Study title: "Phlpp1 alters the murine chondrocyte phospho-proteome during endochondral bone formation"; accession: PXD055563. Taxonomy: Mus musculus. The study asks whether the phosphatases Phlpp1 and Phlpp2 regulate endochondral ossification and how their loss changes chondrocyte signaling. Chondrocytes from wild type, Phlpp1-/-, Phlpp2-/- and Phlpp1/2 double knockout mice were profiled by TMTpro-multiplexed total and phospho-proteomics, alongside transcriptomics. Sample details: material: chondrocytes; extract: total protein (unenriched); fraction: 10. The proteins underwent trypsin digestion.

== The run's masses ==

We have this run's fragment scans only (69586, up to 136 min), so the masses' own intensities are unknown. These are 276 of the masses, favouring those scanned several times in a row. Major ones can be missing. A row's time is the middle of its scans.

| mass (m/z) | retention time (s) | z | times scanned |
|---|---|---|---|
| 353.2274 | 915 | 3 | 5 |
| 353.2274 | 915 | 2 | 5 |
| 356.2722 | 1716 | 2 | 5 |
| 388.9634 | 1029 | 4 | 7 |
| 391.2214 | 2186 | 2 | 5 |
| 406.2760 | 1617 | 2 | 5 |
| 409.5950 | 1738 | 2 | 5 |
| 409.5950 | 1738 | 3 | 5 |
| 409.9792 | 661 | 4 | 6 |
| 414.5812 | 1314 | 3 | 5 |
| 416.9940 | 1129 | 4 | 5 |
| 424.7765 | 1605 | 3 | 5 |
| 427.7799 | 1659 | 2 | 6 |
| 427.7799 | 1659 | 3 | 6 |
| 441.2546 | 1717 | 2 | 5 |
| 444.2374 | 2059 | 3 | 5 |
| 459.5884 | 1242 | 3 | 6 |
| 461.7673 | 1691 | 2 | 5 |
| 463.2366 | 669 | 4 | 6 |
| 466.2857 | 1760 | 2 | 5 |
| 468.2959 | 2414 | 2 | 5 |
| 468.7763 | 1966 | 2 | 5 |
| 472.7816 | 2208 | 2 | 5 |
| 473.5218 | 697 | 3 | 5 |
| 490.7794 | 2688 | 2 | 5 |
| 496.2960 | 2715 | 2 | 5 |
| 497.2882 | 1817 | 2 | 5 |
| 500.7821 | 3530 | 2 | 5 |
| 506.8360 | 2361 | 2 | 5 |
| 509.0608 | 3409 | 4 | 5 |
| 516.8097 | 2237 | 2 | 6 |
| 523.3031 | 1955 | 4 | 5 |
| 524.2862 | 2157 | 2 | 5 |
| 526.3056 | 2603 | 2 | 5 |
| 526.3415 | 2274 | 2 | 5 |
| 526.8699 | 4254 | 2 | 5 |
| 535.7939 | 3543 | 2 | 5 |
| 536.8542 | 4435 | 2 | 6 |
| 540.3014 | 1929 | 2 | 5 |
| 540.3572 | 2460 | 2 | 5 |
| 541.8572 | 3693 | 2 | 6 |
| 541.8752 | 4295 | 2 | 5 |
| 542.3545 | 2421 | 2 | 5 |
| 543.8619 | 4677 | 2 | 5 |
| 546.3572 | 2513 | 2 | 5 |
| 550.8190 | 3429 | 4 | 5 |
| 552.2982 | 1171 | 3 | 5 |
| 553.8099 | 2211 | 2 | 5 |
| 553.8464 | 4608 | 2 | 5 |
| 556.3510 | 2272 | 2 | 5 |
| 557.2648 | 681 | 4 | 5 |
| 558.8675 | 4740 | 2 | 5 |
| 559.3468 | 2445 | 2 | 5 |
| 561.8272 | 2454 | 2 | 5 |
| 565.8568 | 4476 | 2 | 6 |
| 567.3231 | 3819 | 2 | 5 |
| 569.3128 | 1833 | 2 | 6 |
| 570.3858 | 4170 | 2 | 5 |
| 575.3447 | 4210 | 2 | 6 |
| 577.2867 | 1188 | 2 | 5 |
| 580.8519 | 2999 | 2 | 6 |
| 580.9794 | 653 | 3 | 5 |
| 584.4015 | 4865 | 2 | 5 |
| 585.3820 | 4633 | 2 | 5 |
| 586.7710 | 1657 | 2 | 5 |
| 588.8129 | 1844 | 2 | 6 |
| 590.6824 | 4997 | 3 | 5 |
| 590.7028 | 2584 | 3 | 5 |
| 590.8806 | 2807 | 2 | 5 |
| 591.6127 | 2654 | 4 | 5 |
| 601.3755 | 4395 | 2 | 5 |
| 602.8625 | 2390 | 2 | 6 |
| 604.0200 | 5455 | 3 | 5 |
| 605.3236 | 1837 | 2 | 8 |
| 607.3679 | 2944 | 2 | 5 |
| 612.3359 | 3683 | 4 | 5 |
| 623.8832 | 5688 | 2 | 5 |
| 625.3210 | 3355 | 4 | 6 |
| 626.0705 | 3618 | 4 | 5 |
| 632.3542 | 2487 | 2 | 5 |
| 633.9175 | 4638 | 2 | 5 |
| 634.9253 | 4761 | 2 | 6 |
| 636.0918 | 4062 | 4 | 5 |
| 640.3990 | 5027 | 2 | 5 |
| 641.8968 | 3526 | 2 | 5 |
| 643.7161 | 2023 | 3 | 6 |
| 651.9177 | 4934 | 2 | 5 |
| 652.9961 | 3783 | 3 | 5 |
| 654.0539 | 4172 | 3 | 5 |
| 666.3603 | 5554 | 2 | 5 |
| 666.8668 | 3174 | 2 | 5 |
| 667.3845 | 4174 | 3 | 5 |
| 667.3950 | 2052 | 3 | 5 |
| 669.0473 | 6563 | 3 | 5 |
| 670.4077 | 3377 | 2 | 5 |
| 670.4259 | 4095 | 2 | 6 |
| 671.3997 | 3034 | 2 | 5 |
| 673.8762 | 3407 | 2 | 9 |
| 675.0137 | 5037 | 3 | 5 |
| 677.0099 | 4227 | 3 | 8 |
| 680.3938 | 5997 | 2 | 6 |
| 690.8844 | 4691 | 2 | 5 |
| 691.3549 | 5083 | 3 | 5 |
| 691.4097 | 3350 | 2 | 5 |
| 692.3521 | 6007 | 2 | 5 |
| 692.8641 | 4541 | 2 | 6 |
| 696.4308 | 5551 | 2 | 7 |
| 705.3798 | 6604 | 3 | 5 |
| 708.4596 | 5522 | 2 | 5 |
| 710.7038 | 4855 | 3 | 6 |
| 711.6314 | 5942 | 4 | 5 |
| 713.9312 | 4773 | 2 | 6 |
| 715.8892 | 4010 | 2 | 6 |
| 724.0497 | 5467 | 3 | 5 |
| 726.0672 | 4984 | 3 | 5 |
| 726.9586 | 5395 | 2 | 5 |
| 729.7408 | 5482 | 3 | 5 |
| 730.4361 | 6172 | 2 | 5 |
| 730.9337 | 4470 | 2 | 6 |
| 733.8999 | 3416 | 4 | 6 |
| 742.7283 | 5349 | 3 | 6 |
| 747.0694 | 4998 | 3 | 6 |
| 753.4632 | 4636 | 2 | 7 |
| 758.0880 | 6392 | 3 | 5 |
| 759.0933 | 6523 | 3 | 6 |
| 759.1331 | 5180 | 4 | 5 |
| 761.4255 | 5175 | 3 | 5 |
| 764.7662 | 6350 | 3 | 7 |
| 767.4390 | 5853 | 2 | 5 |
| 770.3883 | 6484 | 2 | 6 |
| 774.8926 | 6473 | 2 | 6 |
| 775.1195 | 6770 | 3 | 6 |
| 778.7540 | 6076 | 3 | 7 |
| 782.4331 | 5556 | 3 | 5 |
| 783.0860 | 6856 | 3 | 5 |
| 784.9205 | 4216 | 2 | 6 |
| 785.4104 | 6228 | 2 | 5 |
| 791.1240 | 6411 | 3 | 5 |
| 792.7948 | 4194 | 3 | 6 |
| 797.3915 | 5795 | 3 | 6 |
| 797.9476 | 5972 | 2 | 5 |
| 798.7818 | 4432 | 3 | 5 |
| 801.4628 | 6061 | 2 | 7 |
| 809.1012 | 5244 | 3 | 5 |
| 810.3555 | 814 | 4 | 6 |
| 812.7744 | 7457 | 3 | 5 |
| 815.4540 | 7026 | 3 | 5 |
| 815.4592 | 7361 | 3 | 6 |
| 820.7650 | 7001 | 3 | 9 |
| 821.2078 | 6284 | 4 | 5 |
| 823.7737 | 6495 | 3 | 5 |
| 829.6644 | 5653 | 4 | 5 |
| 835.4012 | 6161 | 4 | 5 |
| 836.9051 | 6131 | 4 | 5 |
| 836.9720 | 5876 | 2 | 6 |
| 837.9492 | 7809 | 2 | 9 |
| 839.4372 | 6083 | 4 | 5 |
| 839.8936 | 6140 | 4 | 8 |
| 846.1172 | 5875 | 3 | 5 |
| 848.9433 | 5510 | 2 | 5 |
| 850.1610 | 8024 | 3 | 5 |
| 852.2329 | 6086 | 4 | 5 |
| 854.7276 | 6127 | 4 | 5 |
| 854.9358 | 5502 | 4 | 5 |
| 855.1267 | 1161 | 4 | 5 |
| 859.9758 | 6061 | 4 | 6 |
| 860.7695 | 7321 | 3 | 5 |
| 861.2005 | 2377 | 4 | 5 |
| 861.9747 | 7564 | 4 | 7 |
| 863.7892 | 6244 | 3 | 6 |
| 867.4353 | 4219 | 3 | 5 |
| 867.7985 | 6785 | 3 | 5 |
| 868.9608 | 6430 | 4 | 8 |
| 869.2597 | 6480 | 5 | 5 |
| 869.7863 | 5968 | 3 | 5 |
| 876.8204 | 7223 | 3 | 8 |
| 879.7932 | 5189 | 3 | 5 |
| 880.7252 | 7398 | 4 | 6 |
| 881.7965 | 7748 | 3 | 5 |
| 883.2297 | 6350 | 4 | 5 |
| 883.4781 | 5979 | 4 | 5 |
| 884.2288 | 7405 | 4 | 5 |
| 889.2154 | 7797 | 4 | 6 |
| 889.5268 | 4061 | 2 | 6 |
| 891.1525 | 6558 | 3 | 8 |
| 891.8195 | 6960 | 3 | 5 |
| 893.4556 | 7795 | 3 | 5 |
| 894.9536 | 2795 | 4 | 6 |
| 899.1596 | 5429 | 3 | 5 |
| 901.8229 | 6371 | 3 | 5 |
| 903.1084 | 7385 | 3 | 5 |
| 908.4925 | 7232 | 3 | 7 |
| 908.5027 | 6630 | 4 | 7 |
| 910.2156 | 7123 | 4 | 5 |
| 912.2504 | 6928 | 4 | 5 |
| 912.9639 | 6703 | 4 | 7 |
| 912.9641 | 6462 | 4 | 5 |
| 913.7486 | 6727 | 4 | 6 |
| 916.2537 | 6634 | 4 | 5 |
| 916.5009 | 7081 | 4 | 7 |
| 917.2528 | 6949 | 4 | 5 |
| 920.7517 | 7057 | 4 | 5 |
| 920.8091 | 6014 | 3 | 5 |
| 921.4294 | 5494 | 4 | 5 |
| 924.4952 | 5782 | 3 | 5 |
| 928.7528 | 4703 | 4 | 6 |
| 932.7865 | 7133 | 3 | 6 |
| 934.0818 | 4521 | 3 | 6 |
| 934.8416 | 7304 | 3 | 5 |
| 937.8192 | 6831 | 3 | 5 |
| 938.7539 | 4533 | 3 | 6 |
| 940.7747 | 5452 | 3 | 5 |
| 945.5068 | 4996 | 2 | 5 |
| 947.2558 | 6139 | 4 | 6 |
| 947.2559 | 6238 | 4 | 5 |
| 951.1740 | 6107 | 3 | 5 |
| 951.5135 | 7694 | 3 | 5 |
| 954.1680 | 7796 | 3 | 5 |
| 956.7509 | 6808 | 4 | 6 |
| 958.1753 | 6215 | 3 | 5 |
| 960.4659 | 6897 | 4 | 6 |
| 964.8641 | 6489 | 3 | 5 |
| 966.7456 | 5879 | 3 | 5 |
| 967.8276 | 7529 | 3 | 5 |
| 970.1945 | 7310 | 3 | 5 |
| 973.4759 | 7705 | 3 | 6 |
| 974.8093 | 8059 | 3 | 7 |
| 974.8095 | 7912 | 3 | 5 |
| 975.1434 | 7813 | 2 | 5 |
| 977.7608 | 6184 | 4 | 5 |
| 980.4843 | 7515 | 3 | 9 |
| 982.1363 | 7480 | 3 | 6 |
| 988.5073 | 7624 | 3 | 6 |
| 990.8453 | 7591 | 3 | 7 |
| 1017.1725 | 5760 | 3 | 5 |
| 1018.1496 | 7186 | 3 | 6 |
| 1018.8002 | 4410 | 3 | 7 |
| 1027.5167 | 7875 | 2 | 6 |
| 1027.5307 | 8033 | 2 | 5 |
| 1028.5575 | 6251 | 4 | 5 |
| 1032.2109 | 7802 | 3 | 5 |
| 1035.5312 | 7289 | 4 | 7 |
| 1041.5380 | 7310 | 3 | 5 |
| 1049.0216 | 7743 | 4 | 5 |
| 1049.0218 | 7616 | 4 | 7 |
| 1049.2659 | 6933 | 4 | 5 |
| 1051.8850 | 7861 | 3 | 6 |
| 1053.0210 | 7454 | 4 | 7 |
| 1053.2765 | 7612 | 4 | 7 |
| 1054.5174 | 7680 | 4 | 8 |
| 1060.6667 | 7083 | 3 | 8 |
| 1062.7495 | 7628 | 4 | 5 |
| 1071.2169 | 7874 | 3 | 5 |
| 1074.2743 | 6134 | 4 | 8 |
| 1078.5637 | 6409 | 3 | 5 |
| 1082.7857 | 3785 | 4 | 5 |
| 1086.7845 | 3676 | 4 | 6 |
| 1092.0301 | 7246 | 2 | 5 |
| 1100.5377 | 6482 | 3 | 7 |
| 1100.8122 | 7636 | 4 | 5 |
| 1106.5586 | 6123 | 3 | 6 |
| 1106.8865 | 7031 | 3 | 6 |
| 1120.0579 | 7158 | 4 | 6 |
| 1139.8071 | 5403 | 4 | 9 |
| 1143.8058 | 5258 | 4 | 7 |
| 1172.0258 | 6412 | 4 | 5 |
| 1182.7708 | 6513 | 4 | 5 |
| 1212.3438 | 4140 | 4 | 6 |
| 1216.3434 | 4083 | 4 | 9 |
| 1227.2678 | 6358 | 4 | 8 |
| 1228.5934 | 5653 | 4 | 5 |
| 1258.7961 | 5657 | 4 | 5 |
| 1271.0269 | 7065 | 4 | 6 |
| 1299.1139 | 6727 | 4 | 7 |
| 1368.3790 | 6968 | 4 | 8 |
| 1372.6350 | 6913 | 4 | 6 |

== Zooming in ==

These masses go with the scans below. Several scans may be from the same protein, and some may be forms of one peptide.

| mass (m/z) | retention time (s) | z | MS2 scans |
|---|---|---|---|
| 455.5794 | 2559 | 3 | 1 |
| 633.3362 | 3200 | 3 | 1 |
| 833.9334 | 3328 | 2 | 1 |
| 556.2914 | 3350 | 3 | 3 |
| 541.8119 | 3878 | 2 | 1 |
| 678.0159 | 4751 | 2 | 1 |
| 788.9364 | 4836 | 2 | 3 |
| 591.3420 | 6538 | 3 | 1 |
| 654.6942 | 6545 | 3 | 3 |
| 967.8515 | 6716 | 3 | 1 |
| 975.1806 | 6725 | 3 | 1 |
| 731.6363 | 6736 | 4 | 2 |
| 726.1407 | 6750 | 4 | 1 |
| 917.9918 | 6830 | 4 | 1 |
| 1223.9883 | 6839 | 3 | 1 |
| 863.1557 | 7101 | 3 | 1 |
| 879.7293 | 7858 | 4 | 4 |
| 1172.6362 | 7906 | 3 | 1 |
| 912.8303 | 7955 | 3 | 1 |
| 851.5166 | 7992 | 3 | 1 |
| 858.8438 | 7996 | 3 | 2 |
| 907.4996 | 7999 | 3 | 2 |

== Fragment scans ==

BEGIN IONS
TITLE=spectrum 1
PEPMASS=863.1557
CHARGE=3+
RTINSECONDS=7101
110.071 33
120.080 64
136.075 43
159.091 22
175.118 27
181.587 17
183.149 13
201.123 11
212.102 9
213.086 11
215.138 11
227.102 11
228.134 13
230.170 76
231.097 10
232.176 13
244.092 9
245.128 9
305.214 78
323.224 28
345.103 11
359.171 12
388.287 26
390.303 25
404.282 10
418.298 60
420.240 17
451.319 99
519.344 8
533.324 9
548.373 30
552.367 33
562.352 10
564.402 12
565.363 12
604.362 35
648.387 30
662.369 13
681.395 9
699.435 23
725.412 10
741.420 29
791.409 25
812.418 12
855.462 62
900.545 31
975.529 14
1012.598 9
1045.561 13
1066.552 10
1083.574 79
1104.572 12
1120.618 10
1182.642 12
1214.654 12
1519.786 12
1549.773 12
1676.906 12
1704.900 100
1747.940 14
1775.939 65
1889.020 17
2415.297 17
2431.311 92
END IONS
Interpreted peaks:
y1 +K[+304.2071]	451.319
y2 +T	552.367
y3 +F	699.435
y6 +EAL	1012.598
b1 +[+304.2071]-I	418.298
b2 +T	519.344
b3 +E	648.387
b11	1704.900
b12 +A	1775.939
b13 +L	1889.020
b5-17	900.545
a1	390.303
a11	1676.906
a12	1747.940
internal PFN	359.171
imm(F)	120.080
imm(W)	159.091
tag ion	305.214
First choice: [+304.2071]-ITELRPFNNWEALFTK[+304.2071]
ID confidence: 99%
Could also be: none in contention
From: SWI/SNF-related matrix-associated actin-dependent regulator of chromatin subfamily A containing DEAD/H box 1 (Smarcad1, Q04692)

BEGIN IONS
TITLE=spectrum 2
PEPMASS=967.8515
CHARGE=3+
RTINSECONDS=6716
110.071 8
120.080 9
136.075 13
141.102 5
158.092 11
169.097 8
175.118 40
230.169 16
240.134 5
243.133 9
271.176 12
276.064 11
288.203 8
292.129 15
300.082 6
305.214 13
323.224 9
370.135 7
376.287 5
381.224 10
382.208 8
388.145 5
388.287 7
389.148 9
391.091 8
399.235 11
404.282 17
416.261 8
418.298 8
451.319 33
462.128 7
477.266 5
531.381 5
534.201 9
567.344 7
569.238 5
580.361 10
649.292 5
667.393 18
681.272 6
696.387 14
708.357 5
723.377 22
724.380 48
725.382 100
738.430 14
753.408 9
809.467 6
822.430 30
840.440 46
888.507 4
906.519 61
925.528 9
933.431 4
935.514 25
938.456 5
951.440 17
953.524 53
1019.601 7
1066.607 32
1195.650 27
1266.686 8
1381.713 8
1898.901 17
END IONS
Interpreted peaks:
y1 +K[+304.2071]	451.319
y2 +E	580.361
y3 +S	667.393
y4 +A	738.430
y5 +A	809.467
y6 +P	906.519
y7 +I	1019.601
b1 +[+304.2071]-V	404.282
b2 +Y	567.344
b3 +E	696.387
b4 +G	753.408
b5 +S	840.440
b6 +I	953.524
b7 +L	1066.607
b8 +E	1195.650
b9 +A	1266.686
b10 +D	1381.713
y6-18	888.507
b5-18	822.430
b6-18	935.514
a1	376.287
a6	925.528
internal PA-28	141.102
internal PA	169.097
internal PAA	240.134
internal LE	243.133
internal DC[+57.0215]	276.064
internal C[+57.0215]DI	389.148
internal DC[+57.0215]D	391.091
internal ADC[+57.0215]D	462.128
imm(Y)	136.075
tag ion	305.214
First choice: [+304.2071]-VYEGSILEADC[+57.0215]DILIPAASEK[+304.2071]
ID confidence: 99%
Could also be: none in contention
From: Glutamate dehydrogenase 1, mitochondrial (Glud1, P26443)

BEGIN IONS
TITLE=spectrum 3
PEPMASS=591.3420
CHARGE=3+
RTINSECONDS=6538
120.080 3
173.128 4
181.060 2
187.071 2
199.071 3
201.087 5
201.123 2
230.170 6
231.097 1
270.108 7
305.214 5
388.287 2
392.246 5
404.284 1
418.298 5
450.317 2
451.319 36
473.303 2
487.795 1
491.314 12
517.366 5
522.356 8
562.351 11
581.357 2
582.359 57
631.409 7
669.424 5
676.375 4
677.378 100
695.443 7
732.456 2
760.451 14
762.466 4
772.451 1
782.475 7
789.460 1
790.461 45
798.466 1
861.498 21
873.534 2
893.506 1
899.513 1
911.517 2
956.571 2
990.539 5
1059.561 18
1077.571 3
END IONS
Interpreted peaks:
y1 +K[+304.2071]	451.319
y2 +M	582.359
y3 +I	695.443
y4 +S	782.475
y5 +E	911.517
b1 +[+304.2071]-S	392.246
b2 +V	491.314
b3 +A	562.351
b4 +D	677.378
b5 +L	790.461
b6 +A	861.498
b7 +E	990.539
b8 +S	1077.571
y5-18	893.506
b2-18	473.303
b5-18	772.451
b8-18	1059.561
a5	762.466
internal SI-28	173.128
internal AD	187.071
internal AE	201.087
internal SI	201.123
tag ion	305.214
First choice: [+304.2071]-SVADLAESIMK[+304.2071]
ID confidence: 99%
Could also be: none in contention
From: L-lactate dehydrogenase A chain (Ldha, P06151)

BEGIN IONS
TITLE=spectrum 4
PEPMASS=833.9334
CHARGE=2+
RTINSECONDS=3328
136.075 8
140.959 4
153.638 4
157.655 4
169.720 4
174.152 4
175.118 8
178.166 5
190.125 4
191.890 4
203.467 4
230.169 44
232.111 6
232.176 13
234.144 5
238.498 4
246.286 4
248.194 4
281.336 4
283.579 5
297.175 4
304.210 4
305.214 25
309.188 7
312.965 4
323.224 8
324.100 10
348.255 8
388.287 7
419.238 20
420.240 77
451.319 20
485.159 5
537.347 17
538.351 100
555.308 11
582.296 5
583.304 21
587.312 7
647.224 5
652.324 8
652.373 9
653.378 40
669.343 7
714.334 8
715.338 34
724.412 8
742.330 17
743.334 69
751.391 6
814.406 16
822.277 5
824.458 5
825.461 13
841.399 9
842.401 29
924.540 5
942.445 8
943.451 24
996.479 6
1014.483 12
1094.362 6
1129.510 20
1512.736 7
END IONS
Interpreted peaks:
y1 +K[+304.2071]	451.319
y2 +S	538.351
y3 +N[+0.9840]	653.378
y4 +A	724.412
y5 +T	825.461
b1 +[+304.2071]-D	420.240
b2 +Y	583.304
b3 +C[+57.0215]	743.334
b4 +V	842.401
b5 +T	943.451
b6 +A	1014.483
b7 +N[+0.9840]	1129.510
b6-18	996.479
a2	555.308
a3	715.338
a4	814.406
internal YC[+57.0215]	324.100
imm(Y)	136.075
tag ion	305.214
First choice: [+304.2071]-DYC[+57.0215]VTAN[+0.9840]SK[+304.2071]
ID confidence: 99%
Could also be: none in contention
From: L-lactate dehydrogenase A chain (Ldha, P06151)

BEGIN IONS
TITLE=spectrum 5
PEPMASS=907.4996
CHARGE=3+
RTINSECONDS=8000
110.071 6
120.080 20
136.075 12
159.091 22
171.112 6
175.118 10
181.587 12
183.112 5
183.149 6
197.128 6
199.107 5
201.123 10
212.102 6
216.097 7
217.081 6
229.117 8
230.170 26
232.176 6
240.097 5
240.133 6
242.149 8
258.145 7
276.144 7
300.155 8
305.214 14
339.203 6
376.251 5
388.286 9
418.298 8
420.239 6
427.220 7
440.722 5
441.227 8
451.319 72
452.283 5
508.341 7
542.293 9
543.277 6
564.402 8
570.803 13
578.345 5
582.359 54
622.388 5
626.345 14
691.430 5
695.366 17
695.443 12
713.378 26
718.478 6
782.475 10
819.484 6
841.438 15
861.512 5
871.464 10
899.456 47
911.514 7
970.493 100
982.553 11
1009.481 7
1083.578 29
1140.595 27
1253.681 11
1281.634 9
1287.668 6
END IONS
Against scan 3, this peptide measures about 948.47 Da heavier. Recurring here: scan 3's y1, y2, y3, y4 and y5.
Interpreted peaks:
y1 +K[+304.2071]	451.319
y2 +M	582.359
y3 +I	695.443
y4 +S	782.475
y5 +E	911.514
y6 +A	982.553
b3 +[+304.2071]-GYT	626.345
b4 +S	713.378
b5 +W	899.456
b6 +A	970.493
b7 +I	1083.578
b8 +G	1140.595
b9 +L	1253.681
b4-18	695.366
a5	871.464
internal IG	171.112
internal LS-18	183.112
internal LS	201.123
internal ES	217.081
internal DL	229.117
internal GLS-18	240.133
internal AIG	242.149
internal GLS	258.145
internal ADL	300.155
imm(Y)	136.075
imm(W)	159.091
tag ion	305.214
First choice: [+304.2071]-GYTSWAIGLSVADLAESIMK[+304.2071]
ID confidence: 99%
Could also be: none in contention
From: L-lactate dehydrogenase A chain (Ldha, P06151)

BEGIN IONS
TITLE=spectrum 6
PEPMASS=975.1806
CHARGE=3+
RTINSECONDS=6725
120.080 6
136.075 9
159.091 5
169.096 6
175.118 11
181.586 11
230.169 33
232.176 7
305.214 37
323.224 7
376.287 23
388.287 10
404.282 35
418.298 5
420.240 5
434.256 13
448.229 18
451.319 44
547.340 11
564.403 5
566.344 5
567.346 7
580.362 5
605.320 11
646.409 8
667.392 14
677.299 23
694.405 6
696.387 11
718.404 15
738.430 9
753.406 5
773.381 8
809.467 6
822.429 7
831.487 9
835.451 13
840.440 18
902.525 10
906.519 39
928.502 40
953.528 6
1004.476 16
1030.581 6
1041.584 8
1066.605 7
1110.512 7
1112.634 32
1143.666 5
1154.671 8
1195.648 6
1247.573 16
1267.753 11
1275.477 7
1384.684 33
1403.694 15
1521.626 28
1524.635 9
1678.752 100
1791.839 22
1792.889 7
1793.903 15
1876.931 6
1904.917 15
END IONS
Against scan 2, the neutral mass is about 21.99 Da heavier. Shared peaks include that scan's b7, b8, y1, y2, y3, y4, y5 and y6. Shifted by that mass: that scan's b10 to 1403.694.
Interpreted peaks:
y1 +K[+304.2071]	451.319
y2 +E	580.362
y3 +S	667.392
y4 +A	738.430
y5 +A	809.467
y6 +P	906.519
b1 +[+304.2071]-V	404.282
b2 +Y	567.346
b3 +E	696.387
b4 +G	753.406
b5 +S	840.440
b6 +I	953.528
b7 +L	1066.605
b8 +E	1195.648
b10 +AD[+21.9819]	1403.694
b12 +C[+57.0215]D	1678.752
b13 +I	1791.839
b14 +L	1904.917
b5-18	822.429
a1	376.287
a14	1876.931
internal PA	169.096
imm(Y)	136.075
tag ion	305.214
First choice: [+304.2071]-VYEGSILEADC[+57.0215]DILIPAASEK[+304.2071], carrying a sodium ion in place of a proton (+21.982 Da) at an undetermined site
ID confidence: 90%
Could also be: none in contention
From: Glutamate dehydrogenase 1, mitochondrial (Glud1, P26443)

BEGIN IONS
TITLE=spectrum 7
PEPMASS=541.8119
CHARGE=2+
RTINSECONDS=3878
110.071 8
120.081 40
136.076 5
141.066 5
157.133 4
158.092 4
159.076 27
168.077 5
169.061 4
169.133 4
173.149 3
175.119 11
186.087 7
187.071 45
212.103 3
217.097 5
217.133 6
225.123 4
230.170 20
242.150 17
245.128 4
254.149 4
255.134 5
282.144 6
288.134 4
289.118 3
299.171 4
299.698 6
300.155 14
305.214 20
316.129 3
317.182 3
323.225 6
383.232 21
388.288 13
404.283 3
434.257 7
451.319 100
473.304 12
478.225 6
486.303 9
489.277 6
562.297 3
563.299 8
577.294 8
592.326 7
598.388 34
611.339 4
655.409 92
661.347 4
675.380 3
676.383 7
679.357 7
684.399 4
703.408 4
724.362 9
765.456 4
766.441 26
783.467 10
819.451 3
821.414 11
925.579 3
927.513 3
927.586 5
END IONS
Interpreted peaks:
y1 +K[+304.2071]	451.319
y2 +F	598.388
y3 +G	655.409
y4 +Q	783.467
b2 +DA	187.071
b3 +L	300.155
y4-18	765.456
y4-17	766.441
b2-18	169.061
b3-18	282.144
a2	159.076
internal QG-28	158.092
internal QG	186.087
internal LQ	242.150
internal LQG	299.171
imm(F)	120.081
tag ion	305.214
First choice: DALQGFK[+304.2071]
ID confidence: 98%
Could also be: none in contention
From: U1 small nuclear ribonucleoprotein A (Snrpa, Q62189) (or a close relative)

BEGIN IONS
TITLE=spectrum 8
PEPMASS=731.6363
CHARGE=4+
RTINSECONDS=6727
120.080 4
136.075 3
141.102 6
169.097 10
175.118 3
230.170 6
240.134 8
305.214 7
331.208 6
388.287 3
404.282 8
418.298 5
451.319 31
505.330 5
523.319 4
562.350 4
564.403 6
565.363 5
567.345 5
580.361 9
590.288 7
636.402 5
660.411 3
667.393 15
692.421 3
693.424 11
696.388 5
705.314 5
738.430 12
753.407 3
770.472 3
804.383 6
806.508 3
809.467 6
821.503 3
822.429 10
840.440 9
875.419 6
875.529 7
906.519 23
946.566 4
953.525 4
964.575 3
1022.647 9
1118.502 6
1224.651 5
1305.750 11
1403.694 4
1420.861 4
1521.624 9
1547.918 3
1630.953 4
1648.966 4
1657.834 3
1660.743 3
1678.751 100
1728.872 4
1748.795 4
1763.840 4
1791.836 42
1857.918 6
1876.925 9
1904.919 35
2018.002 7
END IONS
Same neutral mass as scan 6, at another charge and at about the same time. The peaks in common include that scan's b13, b14, y1, y2, y3, y4, y5 and y6.
Interpreted peaks:
y1 +K[+304.2071]	451.319
y2 +E	580.361
y3 +S	667.393
y4 +A	738.430
y5 +A	809.467
y6 +P	906.519
y12	1657.834
y13 +A	1728.872
y14 +E	1857.918
b1 +[+304.2071]-V	404.282
b2 +Y	567.345
b3 +E	696.388
b4 +G	753.407
b5 +S	840.440
b6 +I	953.525
b10	1403.694
b12 +C[+57.0215]D	1678.751
b13 +I	1791.836
b14 +L	1904.919
b15 +I	2018.002
y2-18	562.350
b5-18	822.429
b12-18	1660.743
a13	1763.840
a14	1876.925
internal PA-28	141.102
internal PA	169.097
internal PAA	240.134
imm(Y)	136.075
tag ion	305.214
First choice: [+304.2071]-VYEGSILEADC[+57.0215]DILIPAASEK[+304.2071] and a sodium ion in place of a proton (+21.982 Da), position not fixed by the fragments
ID confidence: 90%
Could also be: none in contention
From: Glutamate dehydrogenase 1, mitochondrial (Glud1, P26443)

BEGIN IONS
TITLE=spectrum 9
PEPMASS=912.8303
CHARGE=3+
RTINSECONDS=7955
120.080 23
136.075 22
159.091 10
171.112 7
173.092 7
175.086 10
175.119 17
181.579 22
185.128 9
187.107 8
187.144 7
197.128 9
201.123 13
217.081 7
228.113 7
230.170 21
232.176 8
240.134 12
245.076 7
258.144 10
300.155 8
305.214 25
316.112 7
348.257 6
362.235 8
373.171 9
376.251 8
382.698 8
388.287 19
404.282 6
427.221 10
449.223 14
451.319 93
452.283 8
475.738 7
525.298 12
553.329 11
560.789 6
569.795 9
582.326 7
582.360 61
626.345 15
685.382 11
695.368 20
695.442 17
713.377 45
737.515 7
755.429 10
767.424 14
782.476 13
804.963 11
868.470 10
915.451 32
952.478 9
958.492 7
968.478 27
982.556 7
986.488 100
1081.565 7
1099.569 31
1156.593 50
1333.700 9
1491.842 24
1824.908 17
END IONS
Relative to scan 5, the neutral mass is about 15.99 Da heavier. The peaks in common include that scan's b3, b4, y1, y2, y3, y4 and y6. Shifted by that mass: that scan's b5 to 915.451, b6 to 986.488, b7 to 1099.569, b8 to 1156.593.
Interpreted peaks:
y1 +K[+304.2071]	451.319
y2 +M	582.360
y3 +I	695.442
y4 +S	782.476
y6 +AE	982.556
b1 +[+304.2071]-G	362.235
b2 +Y	525.298
b3 +T	626.345
b4 +S	713.377
b5 +W[+15.9949]	915.451
b6 +A	986.488
b7 +I	1099.569
b8 +G	1156.593
b4-18	695.368
b6-18	968.478
b7-18	1081.565
a4	685.382
a6	958.492
internal IG	171.112
internal AI	185.128
internal SV	187.107
internal LS	201.123
internal ES	217.081
internal GLS-18	240.134
internal GLS	258.144
internal ADL	300.155
internal SVAD	373.171
imm(Y)	136.075
imm(W)	159.091
tag ion	305.214
First choice: [+304.2071]-GYTSW[+15.9949]AIGLSVADLAESIMK[+304.2071]
ID confidence: 90%
Could also be: none in contention
From: L-lactate dehydrogenase A chain (Ldha, P06151)

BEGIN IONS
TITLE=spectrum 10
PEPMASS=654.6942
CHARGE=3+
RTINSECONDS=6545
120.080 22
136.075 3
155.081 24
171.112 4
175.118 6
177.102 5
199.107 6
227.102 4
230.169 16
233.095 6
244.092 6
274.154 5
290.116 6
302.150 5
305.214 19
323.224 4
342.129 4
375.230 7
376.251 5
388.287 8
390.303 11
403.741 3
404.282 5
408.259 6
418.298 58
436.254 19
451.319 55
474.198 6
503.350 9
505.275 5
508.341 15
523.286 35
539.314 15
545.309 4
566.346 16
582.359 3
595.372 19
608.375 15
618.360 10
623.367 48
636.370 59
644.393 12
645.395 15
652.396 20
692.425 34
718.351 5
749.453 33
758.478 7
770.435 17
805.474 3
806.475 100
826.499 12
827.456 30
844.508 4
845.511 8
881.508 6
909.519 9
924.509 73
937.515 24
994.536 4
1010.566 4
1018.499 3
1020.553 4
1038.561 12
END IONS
Interpreted peaks:
y1 +K[+304.2071]	451.319
y2 +D	566.346
y3 +G	623.367
y4 +F	770.435
y5 +G	827.456
y6 +P	924.509
b1 +[+304.2071]-M	436.254
b2 +S	523.286
b3 +I	636.370
b4 +L	749.453
b5 +G	806.475
b6 +M	937.515
b7 +T	1038.561
b2-18	505.275
b3-18	618.360
b7-18	1020.553
a1	408.259
a3	608.375
a6	909.519
a7	1010.566
internal PG	155.081
internal LG	171.112
internal TP	199.107
internal MT	233.095
internal GMT	290.116
internal PGF	302.150
internal PGFGD	474.198
imm(F)	120.080
tag ion	305.214
First choice: [+304.2071]-MSILGMTPGFGDK[+304.2071]
ID confidence: 99%
Could also be: none in contention
From: Glutamate dehydrogenase 1, mitochondrial (Glud1, P26443)

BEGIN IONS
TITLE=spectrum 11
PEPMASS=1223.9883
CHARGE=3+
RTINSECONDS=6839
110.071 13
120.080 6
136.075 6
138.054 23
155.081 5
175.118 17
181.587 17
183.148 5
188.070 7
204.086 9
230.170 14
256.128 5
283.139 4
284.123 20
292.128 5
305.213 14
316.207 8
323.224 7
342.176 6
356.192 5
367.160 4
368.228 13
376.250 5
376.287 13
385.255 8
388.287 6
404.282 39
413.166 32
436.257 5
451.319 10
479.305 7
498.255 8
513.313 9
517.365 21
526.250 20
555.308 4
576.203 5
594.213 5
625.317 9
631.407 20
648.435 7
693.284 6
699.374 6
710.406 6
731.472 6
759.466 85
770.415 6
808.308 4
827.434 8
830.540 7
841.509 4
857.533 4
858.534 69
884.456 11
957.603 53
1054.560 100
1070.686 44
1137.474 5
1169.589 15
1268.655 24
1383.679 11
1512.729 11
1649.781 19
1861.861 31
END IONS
Interpreted peaks:
y1 +R	175.118
y3 +PL	385.255
y4 +Q	513.313
y6 +GE	699.374
y7 +A	770.415
y8 +G	827.434
y9 +G	884.456
y11 +GL	1054.560
y12 +D	1169.589
y13 +V	1268.655
y14 +D	1383.679
y15 +E	1512.729
y16 +H	1649.781
y18 +PD	1861.861
b1 +[+304.2071]-V	404.282
b2 +L	517.365
b3 +N	631.407
b4 +Q	759.466
b5 +V	858.534
b6 +V	957.603
b7 +L	1070.686
y3-17	368.228
b5-17	841.509
a1	376.287
a4	731.472
a5	830.540
internal PG	155.081
internal PGE	284.123
internal NQV	342.176
internal LNQ	356.192
internal PGEE	413.166
internal PGEEL	526.250
internal PDHED	594.213
internal PGEELV	625.317
internal PDHEDV	693.284
imm(H)	110.071
tag ion	305.213
First choice: [+304.2071]-VLNQVVLPGEELVLPDHEDVDGLGGAGEQPLR with an M+1 precursor
ID confidence: 99%
Could also be: none in contention
From: Exosome complex component RRP40 (Exosc3, Q7TQK4)

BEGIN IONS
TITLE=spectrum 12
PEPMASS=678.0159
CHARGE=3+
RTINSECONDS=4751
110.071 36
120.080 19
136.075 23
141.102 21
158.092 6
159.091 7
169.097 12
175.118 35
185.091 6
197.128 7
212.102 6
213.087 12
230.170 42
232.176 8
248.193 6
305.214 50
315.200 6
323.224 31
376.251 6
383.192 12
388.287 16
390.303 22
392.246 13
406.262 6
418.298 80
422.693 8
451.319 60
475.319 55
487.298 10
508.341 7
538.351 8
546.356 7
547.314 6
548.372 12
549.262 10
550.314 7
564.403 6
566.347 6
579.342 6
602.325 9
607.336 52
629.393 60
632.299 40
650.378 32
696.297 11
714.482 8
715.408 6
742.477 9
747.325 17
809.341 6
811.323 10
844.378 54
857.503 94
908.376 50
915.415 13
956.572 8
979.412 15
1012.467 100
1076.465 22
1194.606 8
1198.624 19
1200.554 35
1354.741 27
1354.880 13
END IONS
Interpreted peaks:
y1 +R	175.118
y5	549.262
y6 +M[+15.9949]	696.297
y7 +D	811.323
y8 +P	908.376
y9 +A	979.412
y10 +P	1076.465
b1 +[+304.2071]-I	418.298
b2 +G	475.319
b4 +PG	629.393
b5 +I	742.477
b6 +D	857.503
b7 +V	956.572
y1-17	158.092
y6-64	632.299
y7-64	747.325
y8-64	844.378
y9-64	915.415
y10-64	1012.467
a1	390.303
a5	714.482
internal GPG	212.102
internal PGID	383.192
tag ion	305.214
First choice: [+304.2071]-IGPGIDVPAPDM[+15.9949]STGER
ID confidence: 99%
Could also be: none in contention
From: Glutamate dehydrogenase 1, mitochondrial (Glud1, P26443)

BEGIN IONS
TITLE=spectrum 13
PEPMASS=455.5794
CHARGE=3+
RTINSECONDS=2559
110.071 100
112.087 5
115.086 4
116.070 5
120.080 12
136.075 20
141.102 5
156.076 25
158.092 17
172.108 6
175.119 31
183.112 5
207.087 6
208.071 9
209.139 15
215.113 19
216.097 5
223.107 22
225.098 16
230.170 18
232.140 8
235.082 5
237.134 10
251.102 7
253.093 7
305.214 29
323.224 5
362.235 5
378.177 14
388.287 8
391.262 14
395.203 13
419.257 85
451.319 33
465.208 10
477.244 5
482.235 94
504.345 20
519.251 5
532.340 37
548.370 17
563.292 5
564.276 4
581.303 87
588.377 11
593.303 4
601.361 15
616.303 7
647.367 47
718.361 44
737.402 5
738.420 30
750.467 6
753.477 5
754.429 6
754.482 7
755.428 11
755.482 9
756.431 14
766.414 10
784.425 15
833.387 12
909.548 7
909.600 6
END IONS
Interpreted peaks:
y1 +R	175.119
y2 +G	232.140
y3 +Y	395.203
y4 +S	482.235
y5 +V	581.303
y6 +H	718.361
y7 +N[+0.9840]	833.387
b1 +[+304.2071]-N	419.257
b2 +L	532.340
b3 +N[+0.9840]	647.367
b4 +H	784.425
y1-17	158.092
y2-17	215.113
y3-17	378.177
y4-17	465.208
y5-18	563.292
y5-17	564.276
b4-18	766.414
a1	391.262
a2	504.345
a4	756.431
internal HV-28	209.139
internal SY-28	223.107
internal N[+0.9840]H-28	225.098
internal HV	237.134
internal SY	251.102
internal N[+0.9840]H	253.093
imm(H)	110.071
imm(R-17)	112.087
imm(Y)	136.075
tag ion	305.214
First choice: [+304.2071]-NLN[+0.9840]HVSYGR
ID confidence: 99%
Could also be: none in contention
From: Glutamate dehydrogenase 1, mitochondrial (Glud1, P26443)

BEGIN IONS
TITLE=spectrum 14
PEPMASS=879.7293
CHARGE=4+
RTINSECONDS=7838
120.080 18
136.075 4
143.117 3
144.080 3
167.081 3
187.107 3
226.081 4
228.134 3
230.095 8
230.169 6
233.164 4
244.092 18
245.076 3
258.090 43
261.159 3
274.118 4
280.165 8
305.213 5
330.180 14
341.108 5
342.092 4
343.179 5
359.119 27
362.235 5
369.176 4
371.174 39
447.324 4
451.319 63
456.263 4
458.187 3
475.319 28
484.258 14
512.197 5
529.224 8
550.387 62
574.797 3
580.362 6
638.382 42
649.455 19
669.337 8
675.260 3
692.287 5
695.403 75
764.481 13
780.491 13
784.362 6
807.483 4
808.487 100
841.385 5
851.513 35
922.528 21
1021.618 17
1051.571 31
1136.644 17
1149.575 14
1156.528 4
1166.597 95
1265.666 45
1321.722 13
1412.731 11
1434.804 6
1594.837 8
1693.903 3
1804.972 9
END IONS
Interpreted peaks:
y1 +K[+304.2071]	451.319
y2 +V	550.387
y3 +V	649.455
y4 +D	764.481
y5 +S	851.513
y7 +GI	1021.618
y8 +N[+0.9840]	1136.644
y10 +GQ	1321.722
y11 +L	1434.804
y14 +PC[+57.0215]I	1804.972
b1 +[+304.2071]-G	362.235
b2 +L	475.319
b3 +Y	638.382
b4 +G	695.403
b5 +I	808.487
b6 +N	922.528
b7 +E	1051.571
b8 +D	1166.597
b9 +V	1265.666
b10 +F	1412.731
b8-17	1149.575
b12-18	1594.837
b13-18	1693.903
a2	447.324
a5	780.491
internal SV	187.107
internal NE-18	226.081
internal IN	228.134
internal PC[+57.0215]-28	230.095
internal FL-28	233.164
internal NE	244.092
internal ED	245.076
internal PC[+57.0215]	258.090
internal FL	261.159
internal NED-18	341.108
internal NED	359.119
internal PC[+57.0215]I	371.174
internal NEDV	458.187
internal PC[+57.0215]IL	484.258
internal PC[+57.0215]ILGQ	669.337
imm(F)	120.080
imm(Y)	136.075
tag ion	305.213
First choice: [+304.2071]-GLYGINEDVFLSVPC[+57.0215]ILGQN[+0.9840]GISDVVK[+304.2071]
ID confidence: 99%
Could also be: none in contention
From: L-lactate dehydrogenase A chain (Ldha, P06151)

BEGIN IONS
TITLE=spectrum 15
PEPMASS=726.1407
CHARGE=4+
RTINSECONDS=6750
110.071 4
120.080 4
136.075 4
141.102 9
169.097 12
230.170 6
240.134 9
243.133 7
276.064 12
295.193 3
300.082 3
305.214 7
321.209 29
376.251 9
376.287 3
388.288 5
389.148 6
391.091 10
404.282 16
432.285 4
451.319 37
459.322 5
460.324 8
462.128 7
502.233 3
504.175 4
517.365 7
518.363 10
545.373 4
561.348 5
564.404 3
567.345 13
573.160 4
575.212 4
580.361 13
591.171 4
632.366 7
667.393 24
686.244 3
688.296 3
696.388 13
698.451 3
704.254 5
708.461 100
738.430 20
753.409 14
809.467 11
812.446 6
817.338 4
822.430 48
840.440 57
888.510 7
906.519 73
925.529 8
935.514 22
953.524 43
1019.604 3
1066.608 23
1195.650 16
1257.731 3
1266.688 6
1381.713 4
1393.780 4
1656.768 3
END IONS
The same neutral mass as scan 2, in a different charge state. Shared peaks include scan 2's b10, y1, y2, y3, y4, y5, y6 and y7.
Interpreted peaks:
y1 +K[+304.2071]	451.319
y2 +E	580.361
y3 +S	667.393
y4 +A	738.430
y5 +A	809.467
y6 +P	906.519
y7 +I	1019.604
b1 +[+304.2071]-V	404.282
b2 +Y	567.345
b3 +E	696.388
b4 +G	753.409
b5 +S	840.440
b6 +I	953.524
b7 +L	1066.608
b8 +E	1195.650
b9 +A	1266.688
b10 +D	1381.713
b12 +C[+57.0215]D	1656.768
y6-18	888.510
b5-18	822.430
b6-18	935.514
a1	376.287
a5	812.446
a6	925.529
internal PA-28	141.102
internal PA	169.097
internal PAA	240.134
internal LE	243.133
internal DC[+57.0215]	276.064
internal C[+57.0215]DI	389.148
internal DC[+57.0215]D	391.091
internal ADC[+57.0215]D	462.128
internal C[+57.0215]DIL	502.233
internal DC[+57.0215]DI	504.175
imm(Y)	136.075
tag ion	305.214
First choice: [+304.2071]-VYEGSILEADC[+57.0215]DILIPAASEK[+304.2071]
ID confidence: 99%
Could also be: none in contention
From: Glutamate dehydrogenase 1, mitochondrial (Glud1, P26443)

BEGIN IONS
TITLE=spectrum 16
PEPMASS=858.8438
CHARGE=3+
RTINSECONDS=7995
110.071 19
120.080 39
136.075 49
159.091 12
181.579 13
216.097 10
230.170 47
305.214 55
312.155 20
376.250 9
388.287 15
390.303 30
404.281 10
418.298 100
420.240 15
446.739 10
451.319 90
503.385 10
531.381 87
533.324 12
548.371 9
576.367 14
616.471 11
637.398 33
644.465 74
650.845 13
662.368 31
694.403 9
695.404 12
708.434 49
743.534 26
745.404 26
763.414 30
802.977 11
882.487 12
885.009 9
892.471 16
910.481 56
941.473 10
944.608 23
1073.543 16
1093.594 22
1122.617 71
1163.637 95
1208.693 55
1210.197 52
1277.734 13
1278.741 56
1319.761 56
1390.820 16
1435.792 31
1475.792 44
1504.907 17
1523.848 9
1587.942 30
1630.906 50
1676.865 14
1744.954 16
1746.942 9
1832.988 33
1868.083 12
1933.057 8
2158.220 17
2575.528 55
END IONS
Interpreted peaks:
y1 +K[+304.2071]	451.319
y2 +W	637.398
y3 +A	708.434
y11	1630.906
y12 +N	1744.954
b1 +[+304.2071]-L	418.298
b2 +L	531.381
b3 +I	644.465
b4 +V	743.534
b6 +SN	944.608
b9 +PVD[+21.9819]	1277.734
b10 +I	1390.820
a1	390.303
a2	503.385
a3	616.471
imm(Y)	136.075
imm(W)	159.091
tag ion	305.214
First choice: [+304.2071]-LLIVSNPVDILTYVAWK[+304.2071], carrying a sodium ion in place of a proton (+21.982 Da) at an undetermined site
ID confidence: 90%
Could also be: none in contention
From: L-lactate dehydrogenase A chain (Ldha, P06151)

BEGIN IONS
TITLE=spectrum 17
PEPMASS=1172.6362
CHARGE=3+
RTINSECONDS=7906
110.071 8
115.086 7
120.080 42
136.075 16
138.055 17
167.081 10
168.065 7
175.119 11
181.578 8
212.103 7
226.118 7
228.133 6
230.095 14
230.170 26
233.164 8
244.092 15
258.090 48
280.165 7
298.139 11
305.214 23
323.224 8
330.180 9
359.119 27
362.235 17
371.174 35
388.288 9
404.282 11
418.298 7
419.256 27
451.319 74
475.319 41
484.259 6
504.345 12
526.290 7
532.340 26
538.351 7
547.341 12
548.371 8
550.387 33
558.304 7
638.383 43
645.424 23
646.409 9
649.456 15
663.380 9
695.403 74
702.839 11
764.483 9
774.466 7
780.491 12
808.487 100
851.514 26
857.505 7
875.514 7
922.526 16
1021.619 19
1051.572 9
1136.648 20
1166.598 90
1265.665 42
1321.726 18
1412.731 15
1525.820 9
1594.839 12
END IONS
The same neutral mass as scan 14, in a different charge state. The peaks in common include scan 14's y1, y2, y3, y4, y5, y7, y8 and y10.
Interpreted peaks:
y1 +K[+304.2071]	451.319
y2 +V	550.387
y3 +V	649.456
y4 +D	764.483
y5 +S	851.514
y7 +GI	1021.619
y8 +N[+0.9840]	1136.648
y10 +GQ	1321.726
b1 +[+304.2071]-G	362.235
b2 +L	475.319
b3 +Y	638.383
b4 +G	695.403
b5 +I	808.487
b6 +N	922.526
b7 +E	1051.572
b8 +D	1166.598
b9 +V	1265.665
b10 +F	1412.731
b11 +L	1525.820
b12-18	1594.839
a5	780.491
internal IN	228.133
internal PC[+57.0215]-28	230.095
internal NE	244.092
internal PC[+57.0215]	258.090
internal NED	359.119
internal PC[+57.0215]I	371.174
internal PC[+57.0215]IL	484.259
imm(F)	120.080
imm(Y)	136.075
tag ion	305.214
First choice: [+304.2071]-GLYGINEDVFLSVPC[+57.0215]ILGQN[+0.9840]GISDVVK[+304.2071]
ID confidence: 99%
Could also be: none in contention
From: L-lactate dehydrogenase A chain (Ldha, P06151)

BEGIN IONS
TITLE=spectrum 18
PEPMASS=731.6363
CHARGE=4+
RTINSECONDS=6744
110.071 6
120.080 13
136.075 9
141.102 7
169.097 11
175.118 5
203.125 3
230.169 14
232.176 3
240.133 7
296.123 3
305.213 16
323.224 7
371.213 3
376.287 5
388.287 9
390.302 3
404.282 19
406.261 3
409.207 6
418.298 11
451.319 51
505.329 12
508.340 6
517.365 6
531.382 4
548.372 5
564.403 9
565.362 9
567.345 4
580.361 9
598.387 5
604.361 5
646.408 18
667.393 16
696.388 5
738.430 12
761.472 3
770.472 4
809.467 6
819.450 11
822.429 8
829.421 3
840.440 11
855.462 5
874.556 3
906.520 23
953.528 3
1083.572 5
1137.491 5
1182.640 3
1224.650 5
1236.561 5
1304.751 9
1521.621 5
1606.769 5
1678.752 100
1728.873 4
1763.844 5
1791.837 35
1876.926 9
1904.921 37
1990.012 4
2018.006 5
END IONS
The same precursor as scan 8 and at about the same time. Shared peaks include scan 8's b15, y1, y2, y3, y4, y5, y6 and y13.
Interpreted peaks:
y1 +K[+304.2071]	451.319
y2 +E	580.361
y3 +S	667.393
y4 +A	738.430
y5 +A	809.467
y6 +P	906.520
y12^2	829.421
y13 +A	1728.873
b1 +[+304.2071]-V	404.282
b2 +Y	567.345
b3 +E	696.388
b5 +GS	840.440
b6 +I	953.528
b12	1678.752
b13 +I	1791.837
b14 +L	1904.921
b15 +I	2018.006
b5-18	822.429
a1	376.287
a13	1763.844
a14	1876.926
a15	1990.012
internal PA-28	141.102
internal PA	169.097
internal PAA	240.133
imm(Y)	136.075
tag ion	305.213
First choice: [+304.2071]-VYEGSILEADC[+57.0215]DILIPAASEK[+304.2071], carrying a sodium ion in place of a proton (+21.982 Da) at an undetermined site
ID confidence: 90%
Could also be: none in contention
From: Glutamate dehydrogenase 1, mitochondrial (Glud1, P26443)

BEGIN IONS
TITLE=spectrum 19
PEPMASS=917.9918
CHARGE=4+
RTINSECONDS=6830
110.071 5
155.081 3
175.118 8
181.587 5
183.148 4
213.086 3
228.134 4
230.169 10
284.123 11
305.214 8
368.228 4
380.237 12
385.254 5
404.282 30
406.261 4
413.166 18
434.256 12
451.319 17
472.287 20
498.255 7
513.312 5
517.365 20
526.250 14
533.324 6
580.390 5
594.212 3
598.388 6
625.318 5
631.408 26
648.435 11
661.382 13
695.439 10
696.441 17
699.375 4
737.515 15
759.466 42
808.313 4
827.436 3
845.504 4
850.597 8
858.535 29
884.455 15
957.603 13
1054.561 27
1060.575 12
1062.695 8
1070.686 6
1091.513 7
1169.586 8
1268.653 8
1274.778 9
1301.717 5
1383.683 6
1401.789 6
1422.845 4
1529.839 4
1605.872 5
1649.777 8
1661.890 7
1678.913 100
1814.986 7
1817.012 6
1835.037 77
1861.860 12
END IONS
Interpreted peaks:
y1 +R	175.118
y3 +PL	385.254
y4 +Q	513.312
y6 +GE	699.375
y8 +GA	827.436
y9 +G	884.455
y11 +GL	1054.561
y12 +D	1169.586
y13 +V	1268.653
y14 +D	1383.683
y16 +HE	1649.777
y18 +PD	1861.860
b1 +[+304.2071]-V	404.282
b2 +L	517.365
b3 +N	631.408
b4 +Q	759.466
b5 +V	858.535
b6 +V	957.603
b7 +L	1070.686
y3-17	368.228
internal GLG	228.134
internal PGE	284.123
internal PGEE	413.166
internal PGEEL	526.250
internal PDHED	594.212
internal PGEELV	625.318
imm(H)	110.071
tag ion	305.214
First choice: [+304.2071]-VLNQVVLPGEELVLPDHEDVDGLGGAGEQPLR
ID confidence: 99%
Could also be: none in contention
From: Exosome complex component RRP40 (Exosc3, Q7TQK4)

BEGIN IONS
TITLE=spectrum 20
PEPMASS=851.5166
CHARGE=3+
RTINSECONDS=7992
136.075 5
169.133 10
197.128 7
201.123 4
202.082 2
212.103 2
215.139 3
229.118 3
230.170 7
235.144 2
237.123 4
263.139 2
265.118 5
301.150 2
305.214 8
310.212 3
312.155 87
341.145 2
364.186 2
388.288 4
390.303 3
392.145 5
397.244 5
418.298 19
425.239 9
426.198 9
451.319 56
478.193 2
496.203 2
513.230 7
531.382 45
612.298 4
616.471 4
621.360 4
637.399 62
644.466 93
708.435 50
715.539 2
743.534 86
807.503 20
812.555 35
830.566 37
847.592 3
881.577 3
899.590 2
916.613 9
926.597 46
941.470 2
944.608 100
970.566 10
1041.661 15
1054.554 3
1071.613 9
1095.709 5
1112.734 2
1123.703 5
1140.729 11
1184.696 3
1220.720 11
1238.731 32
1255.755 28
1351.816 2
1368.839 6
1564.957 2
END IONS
Relative to scan 16, the neutral mass is about 21.98 Da lighter. The peaks in common include that scan's b1, b2, b3, b4, b6, y1, y2 and y3. Moved by the same mass: scan 16's b9 to 1255.755, b10 to 1368.839.
Interpreted peaks:
y1 +K[+304.2071]	451.319
y2 +W	637.399
y3 +A	708.435
y4 +V	807.503
y5 +Y	970.566
y6 +T	1071.613
y7 +L	1184.696
b1 +[+304.2071]-L	418.298
b2 +L	531.382
b3 +I	644.466
b4 +V	743.534
b5 +S	830.566
b6 +N	944.608
b7 +P	1041.661
b8 +V	1140.729
b9 +D	1255.755
b10 +I	1368.839
b5-18	812.555
b6-18	926.597
b8-17	1123.703
b9-17	1238.731
b10-17	1351.816
b12-18	1564.957
a1	390.303
a3	616.471
a4	715.539
a6	916.613
a8	1112.734
internal PV-28	169.133
internal PV	197.128
internal DI-28	201.123
internal SN	202.082
internal NP	212.103
internal LT	215.139
internal DI	229.118
internal YV-28	235.144
internal TY-28	237.123
internal YV	263.139
internal TY	265.118
internal VSN	301.150
internal PVD	312.155
internal TYV	364.186
internal PVDI	425.239
internal NPVD	426.198
imm(Y)	136.075
tag ion	305.214
First choice: [+304.2071]-LLIVSNPVDILTYVAWK[+304.2071]
ID confidence: 99%
Could also be: none in contention
From: L-lactate dehydrogenase A chain (Ldha, P06151)

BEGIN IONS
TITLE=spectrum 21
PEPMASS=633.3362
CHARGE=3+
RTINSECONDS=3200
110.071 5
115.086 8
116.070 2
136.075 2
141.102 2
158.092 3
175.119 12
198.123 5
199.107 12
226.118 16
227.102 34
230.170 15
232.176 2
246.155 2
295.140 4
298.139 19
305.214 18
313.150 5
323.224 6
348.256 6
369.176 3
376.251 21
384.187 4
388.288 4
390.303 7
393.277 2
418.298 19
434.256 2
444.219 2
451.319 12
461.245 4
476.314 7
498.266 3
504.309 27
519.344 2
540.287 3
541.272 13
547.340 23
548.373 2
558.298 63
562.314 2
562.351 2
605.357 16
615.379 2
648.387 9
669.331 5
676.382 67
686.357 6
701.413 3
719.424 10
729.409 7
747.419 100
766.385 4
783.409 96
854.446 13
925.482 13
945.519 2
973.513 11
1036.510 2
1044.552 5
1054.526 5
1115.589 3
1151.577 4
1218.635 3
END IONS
Interpreted peaks:
y1 +R	175.119
y2 +A	246.155
y4 +SQ	461.245
y5 +P	558.298
y6 +Q	686.357
y7 +P	783.409
y8 +A	854.446
y9 +A	925.482
y10 +E	1054.526
y11 +P	1151.577
b1 +[+304.2071]-I	418.298
b2 +E	547.340
b3 +E	676.382
b4 +A	747.419
b6 +PE	973.513
b7 +A	1044.552
b8 +A	1115.589
y1-17	158.092
y4-17	444.219
y5-18	540.287
y5-17	541.272
y6-17	669.331
y7-17	766.385
y10-18	1036.510
b4-18	729.409
a1	390.303
a2	519.344
a3	648.387
a4	719.424
a6	945.519
internal PQ-28	198.123
internal PE-28	199.107
internal PQ	226.118
internal PE	227.102
internal QPS-18	295.140
internal EAP	298.139
internal QPS	313.150
internal APEA	369.176
internal PSQA	384.187
tag ion	305.214
First choice: [+304.2071]-IEEAPEAAPQPSQAR
ID confidence: 99%
Could also be: none in contention
From: SWI/SNF-related matrix-associated actin-dependent regulator of chromatin subfamily A containing DEAD/H box 1 (Smarcad1, Q04692)

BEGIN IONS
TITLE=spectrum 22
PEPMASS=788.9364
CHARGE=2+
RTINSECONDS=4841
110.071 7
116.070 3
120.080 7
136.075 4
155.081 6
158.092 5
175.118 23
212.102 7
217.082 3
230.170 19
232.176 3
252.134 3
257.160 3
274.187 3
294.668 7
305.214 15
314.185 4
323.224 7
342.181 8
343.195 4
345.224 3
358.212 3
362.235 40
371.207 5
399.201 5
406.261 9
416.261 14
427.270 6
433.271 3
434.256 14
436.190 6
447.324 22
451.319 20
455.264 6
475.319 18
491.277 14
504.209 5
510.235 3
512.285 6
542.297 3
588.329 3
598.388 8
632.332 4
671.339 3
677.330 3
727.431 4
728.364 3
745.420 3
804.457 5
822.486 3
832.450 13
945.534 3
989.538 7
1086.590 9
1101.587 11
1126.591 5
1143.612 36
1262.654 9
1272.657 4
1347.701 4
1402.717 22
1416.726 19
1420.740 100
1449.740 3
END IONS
Interpreted peaks:
y1 +R	175.118
y2 +V	274.187
y3 +A	345.224
y4 +A	416.261
y6 +SE	632.332
y7 +I	745.420
y9 +PF	989.538
y10 +P	1086.590
y11 +G	1143.612
b1 +[+304.2071]-E	434.256
b2 +G	491.277
b3 +P	588.329
b5 +PF	832.450
b6 +I	945.534
y1-17	158.092
y2-17	257.160
y11-17	1126.591
a1	406.261
a5	804.457
internal GPP	252.134
internal PPF	342.181
internal PFI	358.212
internal GPPF	399.201
internal PPFI	455.264
internal PPFIS	542.297
internal PPFISE	671.339
imm(F)	120.080
tag ion	305.214
First choice: [+304.2071]-EGPPFISEAAVR
ID confidence: 99%
Could also be: none in contention
From: ER membrane protein complex subunit 6 (Emc6, Q9CQW0)

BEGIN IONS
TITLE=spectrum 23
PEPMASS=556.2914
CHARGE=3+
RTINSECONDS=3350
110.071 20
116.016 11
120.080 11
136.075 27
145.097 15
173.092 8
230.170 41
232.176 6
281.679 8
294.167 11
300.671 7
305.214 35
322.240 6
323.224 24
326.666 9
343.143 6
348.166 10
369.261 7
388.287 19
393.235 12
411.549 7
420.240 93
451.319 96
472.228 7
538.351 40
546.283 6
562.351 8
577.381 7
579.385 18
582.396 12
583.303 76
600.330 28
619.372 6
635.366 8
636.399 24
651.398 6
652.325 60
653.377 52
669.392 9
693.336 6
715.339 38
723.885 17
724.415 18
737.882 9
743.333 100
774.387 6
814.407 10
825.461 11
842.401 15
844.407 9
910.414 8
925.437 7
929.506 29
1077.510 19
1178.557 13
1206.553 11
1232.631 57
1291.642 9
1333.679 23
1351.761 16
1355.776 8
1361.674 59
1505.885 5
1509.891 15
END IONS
Same neutral mass as scan 4, in a different charge state and at about the same time. Shared peaks include that scan's b2, b3, b4, y1, y2, y3, y4 and y5.
Interpreted peaks:
y1 +K[+304.2071]	451.319
y2 +S	538.351
y3 +N[+0.9840]	653.377
y4 +A	724.415
y5 +T	825.461
b1 +[+304.2071]-D	420.240
b2 +Y	583.303
b3 +C[+57.0215]	743.333
b4 +V	842.401
y3-18	635.366
b5-18	925.437
a3	715.339
a4	814.407
internal TA-28	145.097
internal TA	173.092
imm(Y)	136.075
tag ion	305.214
First choice: [+304.2071]-DYC[+57.0215]VTAN[+0.9840]SK[+304.2071]
ID confidence: 99%
Could also be: none in contention
From: L-lactate dehydrogenase A chain (Ldha, P06151)

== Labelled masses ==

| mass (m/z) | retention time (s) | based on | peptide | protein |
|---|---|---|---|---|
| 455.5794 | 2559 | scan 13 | [+304.2071]-NLN[+0.9840]HVSYGR | Glud1 |
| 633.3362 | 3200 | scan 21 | [+304.2071]-IEEAPEAAPQPSQAR | Smarcad1 |
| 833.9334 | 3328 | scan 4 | [+304.2071]-DYC[+57.0215]VTAN[+0.9840]SK[+304.2071] | Ldha |
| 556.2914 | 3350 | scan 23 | [+304.2071]-DYC[+57.0215]VTAN[+0.9840]SK[+304.2071] | Ldha |
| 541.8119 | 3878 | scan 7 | DALQGFK[+304.2071] | Snrpa (or a close relative) |
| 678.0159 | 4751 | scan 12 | [+304.2071]-IGPGIDVPAPDM[+15.9949]STGER | Glud1 |
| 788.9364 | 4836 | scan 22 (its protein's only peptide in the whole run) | [+304.2071]-EGPPFISEAAVR | Emc6 (rests on one peptide) |
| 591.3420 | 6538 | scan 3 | [+304.2071]-SVADLAESIMK[+304.2071] | Ldha |
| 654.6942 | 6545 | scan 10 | [+304.2071]-MSILGMTPGFGDK[+304.2071] | Glud1 |
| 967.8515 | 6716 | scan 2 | [+304.2071]-VYEGSILEADC[+57.0215]DILIPAASEK[+304.2071] | Glud1 |
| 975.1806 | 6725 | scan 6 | [+304.2071]-VYEGSILEADC[+57.0215]DILIPAASEK[+304.2071] + a sodium ion in place of a proton (+21.982 Da) (site open) | Glud1 |
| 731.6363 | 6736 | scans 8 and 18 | [+304.2071]-VYEGSILEADC[+57.0215]DILIPAASEK[+304.2071] + a sodium ion in place of a proton (+21.982 Da) (site open) | Glud1 |
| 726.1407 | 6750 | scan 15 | [+304.2071]-VYEGSILEADC[+57.0215]DILIPAASEK[+304.2071] | Glud1 |
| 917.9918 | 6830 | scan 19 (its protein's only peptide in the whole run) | [+304.2071]-VLNQVVLPGEELVLPDHEDVDGLGGAGEQPLR | Exosc3 (rests on one peptide) |
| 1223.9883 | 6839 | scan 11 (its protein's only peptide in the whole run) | [+304.2071]-VLNQVVLPGEELVLPDHEDVDGLGGAGEQPLR with an M+1 precursor | Exosc3 (rests on one peptide) |
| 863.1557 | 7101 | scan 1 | [+304.2071]-ITELRPFNNWEALFTK[+304.2071] | Smarcad1 |
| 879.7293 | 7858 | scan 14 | [+304.2071]-GLYGINEDVFLSVPC[+57.0215]ILGQN[+0.9840]GISDVVK[+304.2071] | Ldha |
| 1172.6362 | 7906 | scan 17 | [+304.2071]-GLYGINEDVFLSVPC[+57.0215]ILGQN[+0.9840]GISDVVK[+304.2071] | Ldha |
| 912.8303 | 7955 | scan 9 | [+304.2071]-GYTSW[+15.9949]AIGLSVADLAESIMK[+304.2071] | Ldha |
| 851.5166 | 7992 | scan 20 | [+304.2071]-LLIVSNPVDILTYVAWK[+304.2071] | Ldha |
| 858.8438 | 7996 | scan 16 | [+304.2071]-LLIVSNPVDILTYVAWK[+304.2071] + a sodium ion in place of a proton (+21.982 Da) (site open) | Ldha |
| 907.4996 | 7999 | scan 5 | [+304.2071]-GYTSWAIGLSVADLAESIMK[+304.2071] | Ldha |

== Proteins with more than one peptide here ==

- Scans 1 and 21: 2 peptides of SWI/SNF-related matrix-associated actin-dependent regulator of chromatin subfamily A containing DEAD/H box 1 (Smarcad1, Q04692). These scans cover residues 17-31 and 410-425 of its 1021 residues.
- Scans 2, 6, 8, 10, 12, 13, 15 and 18: 4 peptides of Glutamate dehydrogenase 1, mitochondrial (Glud1, P26443). These scans cover residues 215-231, 290-302, 366-386 and 445-453 of its 558 residues.
- Scans 3, 4, 5, 9, 14, 16, 17, 20 and 23: 5 peptides of L-lactate dehydrogenase A chain (Ldha, P06151). These scans cover residues 82-90, 133-149, 246-265 and 279-305 of its 332 residues.